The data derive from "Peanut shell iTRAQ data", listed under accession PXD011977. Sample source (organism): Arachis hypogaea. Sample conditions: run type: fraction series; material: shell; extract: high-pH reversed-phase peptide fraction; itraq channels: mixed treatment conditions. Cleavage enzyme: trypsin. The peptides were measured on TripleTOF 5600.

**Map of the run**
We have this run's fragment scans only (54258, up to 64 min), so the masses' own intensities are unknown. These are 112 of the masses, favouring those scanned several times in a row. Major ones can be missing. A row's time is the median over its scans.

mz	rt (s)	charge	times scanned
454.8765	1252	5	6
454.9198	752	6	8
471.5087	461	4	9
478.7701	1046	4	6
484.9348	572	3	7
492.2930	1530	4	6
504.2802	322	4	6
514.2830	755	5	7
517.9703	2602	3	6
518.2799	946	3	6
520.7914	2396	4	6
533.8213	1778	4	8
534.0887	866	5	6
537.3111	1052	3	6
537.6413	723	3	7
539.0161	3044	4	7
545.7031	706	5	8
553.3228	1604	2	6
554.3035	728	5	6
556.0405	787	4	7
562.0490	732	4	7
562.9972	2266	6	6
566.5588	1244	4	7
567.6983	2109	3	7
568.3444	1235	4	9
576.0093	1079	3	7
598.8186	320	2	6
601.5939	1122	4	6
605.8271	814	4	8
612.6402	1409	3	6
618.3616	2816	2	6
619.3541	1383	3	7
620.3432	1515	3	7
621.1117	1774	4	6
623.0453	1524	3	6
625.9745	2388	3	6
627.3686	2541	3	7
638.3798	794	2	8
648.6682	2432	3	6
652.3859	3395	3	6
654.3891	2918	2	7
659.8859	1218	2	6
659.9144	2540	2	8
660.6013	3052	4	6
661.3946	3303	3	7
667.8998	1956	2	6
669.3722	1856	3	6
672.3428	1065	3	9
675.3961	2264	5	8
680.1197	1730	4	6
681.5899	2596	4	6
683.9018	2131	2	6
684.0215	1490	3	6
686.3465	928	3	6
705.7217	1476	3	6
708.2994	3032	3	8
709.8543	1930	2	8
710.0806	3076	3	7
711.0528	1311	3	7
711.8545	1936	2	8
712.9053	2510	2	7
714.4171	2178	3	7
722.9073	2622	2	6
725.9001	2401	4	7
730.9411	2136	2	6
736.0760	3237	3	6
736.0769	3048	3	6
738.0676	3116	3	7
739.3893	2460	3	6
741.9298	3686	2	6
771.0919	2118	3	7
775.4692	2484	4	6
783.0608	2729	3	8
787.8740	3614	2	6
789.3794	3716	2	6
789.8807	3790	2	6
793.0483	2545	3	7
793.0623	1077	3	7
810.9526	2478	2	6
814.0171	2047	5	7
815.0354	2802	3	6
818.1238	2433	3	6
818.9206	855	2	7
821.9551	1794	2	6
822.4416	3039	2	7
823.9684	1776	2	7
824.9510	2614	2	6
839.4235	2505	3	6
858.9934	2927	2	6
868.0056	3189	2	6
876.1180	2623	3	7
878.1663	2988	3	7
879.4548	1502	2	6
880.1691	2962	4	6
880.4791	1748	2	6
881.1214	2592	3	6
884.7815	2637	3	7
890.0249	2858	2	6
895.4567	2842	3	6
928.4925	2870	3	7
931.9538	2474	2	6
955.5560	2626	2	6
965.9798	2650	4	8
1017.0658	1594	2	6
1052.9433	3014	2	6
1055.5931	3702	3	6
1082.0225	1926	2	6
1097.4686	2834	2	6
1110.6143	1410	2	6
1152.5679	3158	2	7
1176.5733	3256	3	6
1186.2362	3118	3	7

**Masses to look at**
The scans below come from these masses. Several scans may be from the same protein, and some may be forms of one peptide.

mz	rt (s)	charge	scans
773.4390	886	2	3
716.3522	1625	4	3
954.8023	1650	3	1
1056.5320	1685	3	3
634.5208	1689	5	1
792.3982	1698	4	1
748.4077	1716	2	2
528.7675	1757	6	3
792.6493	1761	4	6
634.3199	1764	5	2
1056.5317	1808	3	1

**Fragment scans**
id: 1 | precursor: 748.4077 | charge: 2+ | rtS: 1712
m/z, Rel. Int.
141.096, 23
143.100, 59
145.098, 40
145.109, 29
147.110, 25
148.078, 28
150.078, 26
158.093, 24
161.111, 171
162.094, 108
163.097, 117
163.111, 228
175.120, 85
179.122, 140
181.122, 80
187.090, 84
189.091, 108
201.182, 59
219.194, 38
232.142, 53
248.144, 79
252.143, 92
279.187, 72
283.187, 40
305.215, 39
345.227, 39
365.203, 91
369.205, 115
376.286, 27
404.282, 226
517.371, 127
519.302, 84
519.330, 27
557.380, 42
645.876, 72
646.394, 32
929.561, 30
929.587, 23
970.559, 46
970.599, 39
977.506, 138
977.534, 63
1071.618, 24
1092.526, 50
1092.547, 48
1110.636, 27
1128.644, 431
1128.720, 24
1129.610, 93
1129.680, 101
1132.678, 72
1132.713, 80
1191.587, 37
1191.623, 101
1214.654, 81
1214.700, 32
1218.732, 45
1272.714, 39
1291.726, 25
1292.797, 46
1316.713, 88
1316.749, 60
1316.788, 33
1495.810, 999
Call: (itraq8)-VDGEFGILEGR (50%)
From: DUF4079 domain-containing protein (Ahy_A02g009710, A0A445EHU3), if the peptide is right
Fragment assignments:
158.09  y1-NH3
175.12  y1
232.14  y2
305.22  tag ion
376.29  a1
404.28  b1
519.30  b2
977.51  y9
1092.53  y10
1495.81  prec

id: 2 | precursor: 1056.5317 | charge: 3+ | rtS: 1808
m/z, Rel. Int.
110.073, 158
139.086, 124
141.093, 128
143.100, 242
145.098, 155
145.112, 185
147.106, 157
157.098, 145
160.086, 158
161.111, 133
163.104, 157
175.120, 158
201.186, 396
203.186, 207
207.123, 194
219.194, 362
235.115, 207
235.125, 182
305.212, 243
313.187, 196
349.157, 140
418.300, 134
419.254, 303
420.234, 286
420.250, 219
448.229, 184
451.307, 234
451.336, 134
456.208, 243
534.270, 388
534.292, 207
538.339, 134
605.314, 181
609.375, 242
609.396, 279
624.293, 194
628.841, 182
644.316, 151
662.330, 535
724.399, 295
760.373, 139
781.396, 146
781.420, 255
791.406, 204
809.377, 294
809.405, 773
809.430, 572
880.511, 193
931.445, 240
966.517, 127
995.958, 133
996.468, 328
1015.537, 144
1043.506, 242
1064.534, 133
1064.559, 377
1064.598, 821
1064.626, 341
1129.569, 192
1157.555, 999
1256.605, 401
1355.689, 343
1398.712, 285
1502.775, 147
Call: (itraq8)-NN(deam)AGFPHNVVFDEDEIPSGVDASK(itraq8) (50%) / (itraq8)-N(deam)NAGFPHNVVFDEDEIPSGVDASK(itraq8) (45%)
These differ only in where the modification sits.
From: Plastocyanin (Ahy_B07g088157, A0A444YDW8)
Fragment assignments (top candidate):
110.07  imm. H
305.21  tag ion
313.19  NVV internal
419.25  b1
448.23  PHNV internal
456.21  PSGVD internal
534.29  b2
605.31  b3
609.40  y3
662.33  b4
791.41  b5-H2O
809.41  b5
880.51  y6
931.45  b14++
995.96  b15++
1043.51  b7
1064.60  y8
1129.57  a8
1157.56  b8
1355.69  b10
1502.78  b11

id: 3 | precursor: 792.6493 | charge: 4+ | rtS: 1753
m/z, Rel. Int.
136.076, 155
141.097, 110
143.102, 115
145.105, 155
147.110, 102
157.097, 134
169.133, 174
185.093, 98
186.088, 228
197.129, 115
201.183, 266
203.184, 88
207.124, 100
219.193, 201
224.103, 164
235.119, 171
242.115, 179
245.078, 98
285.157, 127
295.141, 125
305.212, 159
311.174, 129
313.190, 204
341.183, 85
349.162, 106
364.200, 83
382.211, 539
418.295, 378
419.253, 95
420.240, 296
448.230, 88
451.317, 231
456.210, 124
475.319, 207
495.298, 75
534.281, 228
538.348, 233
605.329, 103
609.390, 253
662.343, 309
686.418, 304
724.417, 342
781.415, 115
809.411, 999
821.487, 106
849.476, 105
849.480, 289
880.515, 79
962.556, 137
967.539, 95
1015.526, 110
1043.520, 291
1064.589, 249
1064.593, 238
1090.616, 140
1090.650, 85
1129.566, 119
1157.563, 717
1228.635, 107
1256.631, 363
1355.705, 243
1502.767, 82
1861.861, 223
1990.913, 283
Call: (itraq8)-N(deam)NAGFPHNVVFDEDEIPSGVDASK(itraq8) (70%) / (itraq8)-NN(deam)AGFPHNVVFDEDEIPSGVDASK(itraq8) (25%)
These differ only in where the modification sits.
From: Plastocyanin (Ahy_B07g088157, A0A444YDW8)
Fragment assignments (top candidate):
157.10  GV internal
185.09  PS internal
186.09  NA internal
207.12  PH-CO internal
224.10  PSG-H2O internal
235.12  PH internal
242.12  PSG internal
245.08  DE internal
305.21  tag ion
341.18  PSGV internal
349.16  PHN internal
420.24  b1
448.23  PHNV internal
451.32  y1
456.21  PSGVD internal
534.28  b2
538.35  y2
605.33  b3
609.39  y3
662.34  b4
724.42  y4
781.42  a5
809.41  b5
880.52  y6
967.54  y7
1015.53  a7
1043.52  b7
1064.59  y8
1129.57  a8
1157.56  b8
1228.64  a9
1256.63  b9
1355.71  b10
1502.77  b11
1861.86  b14
1990.91  b15

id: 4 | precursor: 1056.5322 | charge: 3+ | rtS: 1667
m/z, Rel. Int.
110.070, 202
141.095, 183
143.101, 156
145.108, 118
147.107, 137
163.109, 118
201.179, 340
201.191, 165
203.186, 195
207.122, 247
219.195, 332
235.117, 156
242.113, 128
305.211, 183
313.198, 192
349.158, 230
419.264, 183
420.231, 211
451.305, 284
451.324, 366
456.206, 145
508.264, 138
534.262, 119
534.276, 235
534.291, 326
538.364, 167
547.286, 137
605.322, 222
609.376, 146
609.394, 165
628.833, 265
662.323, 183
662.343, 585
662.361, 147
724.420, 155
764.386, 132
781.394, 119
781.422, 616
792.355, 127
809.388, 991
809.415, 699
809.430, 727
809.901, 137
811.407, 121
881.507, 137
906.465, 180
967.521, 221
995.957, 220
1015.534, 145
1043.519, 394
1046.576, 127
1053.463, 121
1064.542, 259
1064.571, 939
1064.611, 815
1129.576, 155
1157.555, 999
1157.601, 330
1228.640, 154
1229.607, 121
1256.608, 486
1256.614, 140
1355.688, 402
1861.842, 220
Call: (itraq8)-N(deam)NAGFPHNVVFDEDEIPSGVDASK(itraq8) (85%) / (itraq8)-NN(deam)AGFPHNVVFDEDEIPSGVDASK(itraq8) (15%)
These differ only in where the modification sits.
From: Plastocyanin (Ahy_B07g088157, A0A444YDW8)
Fragment assignments (top candidate):
110.07  imm. H
242.11  PSG internal
305.21  tag ion
349.16  PHN internal
420.23  b1
451.32  y1
456.21  PSGVD internal
534.28  b2
605.32  b3
609.39  y3
662.34  b4
724.42  y4
809.42  b5
906.47  b6
967.52  y7
995.96  b15++
1043.52  b7
1046.58  y8-H2O
1064.57  y8
1157.56  b8
1228.64  a9
1256.61  b9
1355.69  b10
1861.84  b14

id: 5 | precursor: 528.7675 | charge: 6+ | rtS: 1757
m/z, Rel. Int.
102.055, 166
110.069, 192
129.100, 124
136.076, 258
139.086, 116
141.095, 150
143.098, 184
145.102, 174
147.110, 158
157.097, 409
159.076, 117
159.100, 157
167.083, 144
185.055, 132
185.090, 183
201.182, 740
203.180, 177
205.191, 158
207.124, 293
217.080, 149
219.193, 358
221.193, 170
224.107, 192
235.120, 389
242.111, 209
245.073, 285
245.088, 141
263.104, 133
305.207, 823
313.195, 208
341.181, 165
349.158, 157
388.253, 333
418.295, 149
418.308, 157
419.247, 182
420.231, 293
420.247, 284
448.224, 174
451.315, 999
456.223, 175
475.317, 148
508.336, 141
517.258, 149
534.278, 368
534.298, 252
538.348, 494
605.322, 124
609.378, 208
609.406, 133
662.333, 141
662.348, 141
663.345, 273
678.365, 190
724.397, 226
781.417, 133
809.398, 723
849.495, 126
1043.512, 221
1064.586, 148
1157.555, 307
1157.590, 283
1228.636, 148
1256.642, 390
Same neutral mass as scan 4, at another charge. Shared peaks include scan 4's b3, b4, b5, b7, b8, b9, y1 and y8.
Call: (itraq8)-N(deam)NAGFPHNVVFDEDEIPSGVDASK(itraq8) (55%) / (itraq8)-NN(deam)AGFPHNVVFDEDEIPSGVDASK(itraq8) (45%)
These differ only in where the modification sits.
From: Plastocyanin (Ahy_B07g088157, A0A444YDW8)
Fragment assignments (top candidate):
102.06  imm. E
110.07  imm. H
242.11  PSG internal
341.18  PSGV internal
349.16  PHN internal
420.25  b1
451.32  y1
517.26  b2-NH3
534.28  b2
538.35  y2
605.32  b3
609.38  y3
662.35  b4
678.37  b10++
781.42  a5
809.40  b5
1043.51  b7
1064.59  y8
1157.56  b8
1228.64  a9
1256.64  b9

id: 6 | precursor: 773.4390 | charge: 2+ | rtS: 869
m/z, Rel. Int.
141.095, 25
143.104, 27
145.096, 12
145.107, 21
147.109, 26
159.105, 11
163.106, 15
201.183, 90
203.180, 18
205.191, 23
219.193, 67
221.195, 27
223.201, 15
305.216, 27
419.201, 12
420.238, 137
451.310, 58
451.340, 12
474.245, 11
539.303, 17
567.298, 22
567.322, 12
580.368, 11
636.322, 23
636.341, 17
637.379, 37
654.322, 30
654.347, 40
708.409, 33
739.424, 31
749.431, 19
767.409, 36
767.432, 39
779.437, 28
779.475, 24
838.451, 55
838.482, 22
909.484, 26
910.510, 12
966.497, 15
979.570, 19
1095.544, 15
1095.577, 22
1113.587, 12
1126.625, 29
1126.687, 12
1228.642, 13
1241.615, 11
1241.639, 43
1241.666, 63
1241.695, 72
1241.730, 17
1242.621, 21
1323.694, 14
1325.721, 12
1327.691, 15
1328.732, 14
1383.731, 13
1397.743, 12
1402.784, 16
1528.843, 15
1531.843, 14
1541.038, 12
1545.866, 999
Call: (itraq8)-DFSIAAGEK(itraq8) (99%)
From: Plastocyanin (Ahy_B07g088157, A0A444YDW8)
Fragment assignments:
420.24  b1
451.31  y1
539.30  a2
567.30  b2
580.37  y2
636.32  b3-H2O
637.38  y3
654.35  b3
708.41  y4
739.42  a4
767.43  b4
838.45  b5
909.48  b6
979.57  y7
1095.58  b8
1126.63  y8
1545.87  prec

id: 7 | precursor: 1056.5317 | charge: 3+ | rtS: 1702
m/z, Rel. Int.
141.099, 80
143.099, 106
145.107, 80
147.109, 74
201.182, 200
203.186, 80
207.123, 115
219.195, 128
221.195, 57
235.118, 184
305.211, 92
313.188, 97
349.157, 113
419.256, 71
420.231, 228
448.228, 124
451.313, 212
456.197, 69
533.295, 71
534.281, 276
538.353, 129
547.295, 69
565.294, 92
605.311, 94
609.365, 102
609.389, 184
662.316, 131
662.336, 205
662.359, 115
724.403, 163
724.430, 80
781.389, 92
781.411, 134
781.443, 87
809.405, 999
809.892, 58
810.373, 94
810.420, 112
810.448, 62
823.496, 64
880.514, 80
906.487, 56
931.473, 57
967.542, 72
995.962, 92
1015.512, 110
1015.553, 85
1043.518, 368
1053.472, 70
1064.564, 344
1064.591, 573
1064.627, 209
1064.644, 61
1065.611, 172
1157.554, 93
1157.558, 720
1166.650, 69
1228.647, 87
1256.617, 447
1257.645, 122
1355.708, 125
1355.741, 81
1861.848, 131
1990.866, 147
Same precursor as scan 4. Recurring here: that scan's b10, b14, b15++, y1, y3, y4, y7 and y8.
Call: (itraq8)-N(deam)NAGFPHNVVFDEDEIPSGVDASK(itraq8) (55%) / (itraq8)-NN(deam)AGFPHNVVFDEDEIPSGVDASK(itraq8) (45%)
These differ only in where the modification sits.
From: Plastocyanin (Ahy_B07g088157, A0A444YDW8)
Fragment assignments (top candidate):
207.12  PH-CO internal
235.12  PH internal
305.21  tag ion
313.19  NVV internal
448.23  PHNV internal
451.31  y1
534.28  b2
538.35  y2
547.30  PHNVV internal
605.31  b3
609.39  y3
662.34  b4
724.40  y4
781.41  a5
809.41  b5
823.50  y5
880.51  y6
967.54  y7
995.96  b15++
1043.52  b7
1064.59  y8
1157.56  b8
1256.62  b9
1355.71  b10
1861.85  b14

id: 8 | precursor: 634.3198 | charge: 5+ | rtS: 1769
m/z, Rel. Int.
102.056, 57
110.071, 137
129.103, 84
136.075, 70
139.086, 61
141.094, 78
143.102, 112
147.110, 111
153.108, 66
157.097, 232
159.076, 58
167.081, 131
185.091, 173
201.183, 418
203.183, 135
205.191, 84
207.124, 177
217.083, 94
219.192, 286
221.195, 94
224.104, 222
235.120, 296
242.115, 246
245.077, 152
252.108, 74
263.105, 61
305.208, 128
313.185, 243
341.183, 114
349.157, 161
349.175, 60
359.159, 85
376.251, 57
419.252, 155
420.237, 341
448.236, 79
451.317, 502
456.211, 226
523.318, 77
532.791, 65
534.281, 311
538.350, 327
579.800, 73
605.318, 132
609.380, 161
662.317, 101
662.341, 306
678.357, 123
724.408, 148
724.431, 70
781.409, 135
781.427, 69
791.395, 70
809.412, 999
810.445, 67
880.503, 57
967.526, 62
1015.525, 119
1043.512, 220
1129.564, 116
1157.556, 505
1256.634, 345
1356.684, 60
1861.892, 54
The same neutral mass as scan 4, in a different charge state, but 2 min later. Shared peaks include that scan's b5, b7, b8, b9, y1, y3, y4 and y7.
Call: (itraq8)-N(deam)NAGFPHNVVFDEDEIPSGVDASK(itraq8) (65%) / (itraq8)-NN(deam)AGFPHNVVFDEDEIPSGVDASK(itraq8) (35%)
These differ only in where the modification sits.
From: Plastocyanin (Ahy_B07g088157, A0A444YDW8)
Fragment assignments (top candidate):
110.07  imm. H
129.10  GV-CO internal
157.10  GV internal
159.08  AS internal
167.08  PS-H2O internal
185.09  PS internal
207.12  PH-CO internal
217.08  DE-CO internal
235.12  PH internal
245.08  DE internal
252.11  HN internal
313.19  NVV internal
341.18  PSGV internal
420.24  b1
451.32  y1
456.21  PSGVD internal
532.79  y8++
534.28  b2
538.35  y2
605.32  b3
609.38  y3
662.34  b4
678.36  b10++
724.41  y4
781.41  a5
791.40  b5-H2O
809.41  b5
880.50  y6
967.53  y7
1015.53  a7
1043.51  b7
1129.56  a8
1157.56  b8
1256.63  b9
1861.89  b14

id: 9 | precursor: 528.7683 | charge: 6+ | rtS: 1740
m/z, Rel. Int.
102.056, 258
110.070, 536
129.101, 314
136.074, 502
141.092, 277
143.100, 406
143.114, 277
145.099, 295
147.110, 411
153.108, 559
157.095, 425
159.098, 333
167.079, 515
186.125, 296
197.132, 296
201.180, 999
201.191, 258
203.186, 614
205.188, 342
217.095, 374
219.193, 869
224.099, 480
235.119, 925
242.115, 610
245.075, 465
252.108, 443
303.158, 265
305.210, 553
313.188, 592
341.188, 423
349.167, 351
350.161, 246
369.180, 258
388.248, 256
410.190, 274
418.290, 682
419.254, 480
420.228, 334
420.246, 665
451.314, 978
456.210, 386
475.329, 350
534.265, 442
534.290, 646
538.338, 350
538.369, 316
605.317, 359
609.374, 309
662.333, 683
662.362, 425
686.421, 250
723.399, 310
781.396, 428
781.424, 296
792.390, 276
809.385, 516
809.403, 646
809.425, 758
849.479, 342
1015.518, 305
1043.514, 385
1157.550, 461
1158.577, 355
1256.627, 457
The same neutral mass as scan 4, at another charge. A modification may sit on another residue here, which would move the fragments between the two sites. The peaks in common include scan 4's b3, b4, b5, b7, b8, b9 and y1.
Call: (itraq8)-NN(deam)AGFPHNVVFDEDEIPSGVDASK(itraq8) (70%) / (itraq8)-N(deam)NAGFPHNVVFDEDEIPSGVDASK(itraq8) (15%)
These differ only in where the modification sits.
From: Plastocyanin (Ahy_B07g088157, A0A444YDW8)
Fragment assignments (top candidate):
110.07  imm. H
305.21  tag ion
313.19  NVV internal
419.25  b1
451.31  y1
534.29  b2
538.34  y2
605.32  b3
609.37  y3
662.33  b4
792.39  b5-NH3
809.40  b5
1015.52  a7
1043.51  b7
1157.55  b8
1256.63  b9

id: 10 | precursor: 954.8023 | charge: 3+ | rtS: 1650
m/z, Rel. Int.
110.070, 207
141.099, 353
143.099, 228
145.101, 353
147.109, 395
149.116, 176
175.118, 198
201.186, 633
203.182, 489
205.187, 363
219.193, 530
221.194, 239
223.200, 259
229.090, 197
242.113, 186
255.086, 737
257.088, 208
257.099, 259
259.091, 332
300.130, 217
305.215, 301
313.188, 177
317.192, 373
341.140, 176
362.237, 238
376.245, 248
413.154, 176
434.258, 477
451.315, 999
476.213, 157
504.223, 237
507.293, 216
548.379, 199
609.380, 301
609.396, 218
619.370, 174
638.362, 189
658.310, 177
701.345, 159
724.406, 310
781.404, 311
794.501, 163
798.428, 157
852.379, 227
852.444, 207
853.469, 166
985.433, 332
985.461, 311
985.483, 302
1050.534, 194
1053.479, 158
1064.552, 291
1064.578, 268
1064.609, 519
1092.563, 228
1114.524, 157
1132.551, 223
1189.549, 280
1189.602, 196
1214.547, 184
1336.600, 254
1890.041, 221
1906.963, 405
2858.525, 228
Compared with scan 4, this peptide measures about 305.19 Da lighter. The peaks in common include scan 4's y1, y3, y4 and y8. Moved by the same mass: that scan's b2 to 229.09, b3 to 300.13, b5 to 504.22, b8 to 852.38.
Call: NNAGFPHNVVFDEDEIPSGVDASK(itraq8) (90%)
From: Plastocyanin (Ahy_B07g088157, A0A444YDW8)
Fragment assignments:
110.07  imm. H
229.09  b2
300.13  b3
451.32  y1
476.21  b9++
504.22  b5
609.38  y3
724.41  y4
852.38  b8
1064.58  y8

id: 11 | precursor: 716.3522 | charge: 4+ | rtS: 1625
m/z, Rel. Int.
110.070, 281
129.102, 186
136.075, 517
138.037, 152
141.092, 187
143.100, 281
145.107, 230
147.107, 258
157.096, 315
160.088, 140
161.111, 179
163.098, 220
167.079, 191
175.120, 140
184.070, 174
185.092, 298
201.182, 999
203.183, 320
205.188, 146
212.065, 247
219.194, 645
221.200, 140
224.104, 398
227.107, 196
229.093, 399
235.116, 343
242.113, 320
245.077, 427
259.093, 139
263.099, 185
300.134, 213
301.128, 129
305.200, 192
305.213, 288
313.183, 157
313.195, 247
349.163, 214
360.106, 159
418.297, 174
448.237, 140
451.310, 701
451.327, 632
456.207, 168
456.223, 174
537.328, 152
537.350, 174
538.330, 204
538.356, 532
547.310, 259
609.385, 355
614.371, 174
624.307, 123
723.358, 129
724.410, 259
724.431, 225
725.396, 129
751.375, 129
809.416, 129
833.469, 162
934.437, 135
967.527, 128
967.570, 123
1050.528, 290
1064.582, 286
The same neutral mass as scan 10, at another charge and at about the same time. The peaks in common include scan 10's b2, b3, y1, y3, y4 and y8.
Call: NNAGFPHNVVFDEDEIPSGVDASK(itraq8) (90%)
From: Plastocyanin (Ahy_B07g088157, A0A444YDW8)
Fragment assignments:
110.07  imm. H
212.07  b2-NH3
224.10  PSG-H2O internal
229.09  b2
242.11  PSG internal
300.13  b3
305.20  y3++
305.21  tag ion
349.16  PHN internal
360.11  DED internal
451.31  y1
456.21  PSGVD internal
538.36  y2
609.39  y3
724.41  y4
967.53  y7
1050.53  b10
1064.58  y8

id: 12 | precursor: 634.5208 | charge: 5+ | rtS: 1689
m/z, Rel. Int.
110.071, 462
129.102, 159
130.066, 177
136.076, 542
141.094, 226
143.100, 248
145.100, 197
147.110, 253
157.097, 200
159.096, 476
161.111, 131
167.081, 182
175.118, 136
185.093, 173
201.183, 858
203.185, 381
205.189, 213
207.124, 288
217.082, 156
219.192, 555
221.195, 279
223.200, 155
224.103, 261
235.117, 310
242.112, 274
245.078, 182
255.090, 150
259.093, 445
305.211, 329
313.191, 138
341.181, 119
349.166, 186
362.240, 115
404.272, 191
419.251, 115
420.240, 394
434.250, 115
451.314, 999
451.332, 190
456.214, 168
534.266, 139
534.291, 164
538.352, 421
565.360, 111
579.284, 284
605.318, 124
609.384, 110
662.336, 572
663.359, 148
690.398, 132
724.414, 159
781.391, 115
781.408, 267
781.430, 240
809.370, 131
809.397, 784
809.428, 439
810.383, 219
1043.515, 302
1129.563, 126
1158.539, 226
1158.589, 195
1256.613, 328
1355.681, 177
Call: (itraq8)-N(deam)NAGFPHNVVFDEDEIPSGVDASK(itraq8) selected as M+1 (90%)
From: Plastocyanin (Ahy_B07g088157, A0A444YDW8)
Fragment assignments:
110.07  imm. H
224.10  PSG-H2O internal
242.11  PSG internal
305.21  tag ion
341.18  PSGV internal
420.24  b1
451.31  y1
534.29  b2
538.35  y2
579.28  b8++
605.32  b3
609.38  y3
662.34  b4
724.41  y4
781.41  a5
809.40  b5
1043.52  b7
1256.61  b9
1355.68  b10

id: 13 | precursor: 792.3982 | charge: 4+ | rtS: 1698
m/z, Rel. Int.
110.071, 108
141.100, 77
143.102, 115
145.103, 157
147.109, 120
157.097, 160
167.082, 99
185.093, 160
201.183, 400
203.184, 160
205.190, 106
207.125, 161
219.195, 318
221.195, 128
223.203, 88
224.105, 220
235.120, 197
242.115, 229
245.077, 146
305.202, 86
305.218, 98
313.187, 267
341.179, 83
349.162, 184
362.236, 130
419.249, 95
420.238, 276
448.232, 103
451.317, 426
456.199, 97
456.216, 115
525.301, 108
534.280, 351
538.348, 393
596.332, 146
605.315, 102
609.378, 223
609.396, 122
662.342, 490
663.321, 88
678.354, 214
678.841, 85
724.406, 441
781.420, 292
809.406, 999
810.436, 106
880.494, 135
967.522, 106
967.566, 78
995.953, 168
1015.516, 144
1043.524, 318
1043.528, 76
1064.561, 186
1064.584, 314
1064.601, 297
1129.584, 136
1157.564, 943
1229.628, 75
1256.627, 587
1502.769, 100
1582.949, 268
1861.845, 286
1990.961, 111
Relative to scan 10, this peptide measures about 304.18 Da heavier. Shared peaks include that scan's y1, y4 and y8.
Call: (itraq8)-NNAGFPHNVVFDEDEIPSGVDASK(itraq8) (90%)
From: Plastocyanin (Ahy_B07g088157, A0A444YDW8)
Fragment assignments:
110.07  imm. H
305.20  y3++
419.25  b1
451.32  y1
538.35  y2
609.40  y3
724.41  y4
880.49  y6
967.52  y7
1064.58  y8

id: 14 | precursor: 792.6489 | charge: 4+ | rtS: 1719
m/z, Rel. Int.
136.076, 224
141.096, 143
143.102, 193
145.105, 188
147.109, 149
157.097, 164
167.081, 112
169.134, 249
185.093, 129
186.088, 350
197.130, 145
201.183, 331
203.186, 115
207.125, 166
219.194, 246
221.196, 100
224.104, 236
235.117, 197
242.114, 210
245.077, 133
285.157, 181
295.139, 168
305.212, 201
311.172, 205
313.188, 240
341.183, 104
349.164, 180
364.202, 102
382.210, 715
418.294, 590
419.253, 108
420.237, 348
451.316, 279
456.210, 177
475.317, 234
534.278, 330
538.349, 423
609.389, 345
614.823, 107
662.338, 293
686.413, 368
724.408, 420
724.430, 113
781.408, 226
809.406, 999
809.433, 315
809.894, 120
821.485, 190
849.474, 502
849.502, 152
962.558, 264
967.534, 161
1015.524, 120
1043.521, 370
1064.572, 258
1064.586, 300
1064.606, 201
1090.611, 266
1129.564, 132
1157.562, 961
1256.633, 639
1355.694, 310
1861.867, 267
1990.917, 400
The same neutral mass as scan 4, at another charge. Recurring here: scan 4's b9, b10, b14, y1, y3, y4, y7 and y8.
Call: (itraq8)-N(deam)NAGFPHNVVFDEDEIPSGVDASK(itraq8) (55%) / (itraq8)-NN(deam)AGFPHNVVFDEDEIPSGVDASK(itraq8) (45%)
These differ only in where the modification sits.
From: Plastocyanin (Ahy_B07g088157, A0A444YDW8)
Fragment assignments (top candidate):
224.10  PSG-H2O internal
242.11  PSG internal
305.21  tag ion
313.19  NVV internal
341.18  PSGV internal
349.16  PHN internal
420.24  b1
451.32  y1
456.21  PSGVD internal
534.28  b2
538.35  y2
609.39  y3
662.34  b4
724.41  y4
781.41  a5
809.41  b5
967.53  y7
1015.52  a7
1043.52  b7
1064.59  y8
1129.56  a8
1157.56  b8
1256.63  b9
1355.69  b10
1861.87  b14
1990.92  b15

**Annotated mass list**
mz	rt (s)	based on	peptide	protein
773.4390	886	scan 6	(itraq8)-DFSIAAGEK(itraq8)	Plastocyanin (A0A444YDW8)
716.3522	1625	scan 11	NNAGFPHNVVFDEDEIPSGVDASK(itraq8)	Plastocyanin (A0A444YDW8)
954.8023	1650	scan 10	NNAGFPHNVVFDEDEIPSGVDASK(itraq8)	Plastocyanin (A0A444YDW8)
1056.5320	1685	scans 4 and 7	(itraq8)-N(deam)NAGFPHNVVFDEDEIPSGVDASK(itraq8) (site uncertain)	Plastocyanin (A0A444YDW8)
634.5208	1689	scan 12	(itraq8)-N(deam)NAGFPHNVVFDEDEIPSGVDASK(itraq8) selected as M+1	Plastocyanin (A0A444YDW8)
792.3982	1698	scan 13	(itraq8)-NNAGFPHNVVFDEDEIPSGVDASK(itraq8)	Plastocyanin (A0A444YDW8)
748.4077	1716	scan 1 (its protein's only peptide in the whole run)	(itraq8)-VDGEFGILEGR (only a guess)	DUF4079 domain-containing protein (A0A445EHU3), if the peptide is right (rests on one peptide)
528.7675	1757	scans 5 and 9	(itraq8)-NN(deam)AGFPHNVVFDEDEIPSGVDASK(itraq8) (site uncertain)	Plastocyanin (A0A444YDW8)
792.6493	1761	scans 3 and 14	(itraq8)-N(deam)NAGFPHNVVFDEDEIPSGVDASK(itraq8) (site uncertain)	Plastocyanin (A0A444YDW8)
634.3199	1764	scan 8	(itraq8)-N(deam)NAGFPHNVVFDEDEIPSGVDASK(itraq8) (site uncertain)	Plastocyanin (A0A444YDW8)
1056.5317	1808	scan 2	(itraq8)-NN(deam)AGFPHNVVFDEDEIPSGVDASK(itraq8) (site uncertain)	Plastocyanin (A0A444YDW8)

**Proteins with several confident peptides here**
- Scans 2, 3, 4, 5, 6, 7, 8, 9, 10, 11, 12, 13 and 14: 2 peptides of Plastocyanin (Ahy_B07g088157, A0A444YDW8). These scans cover residues 89-97 and 102-125 of its 170 residues.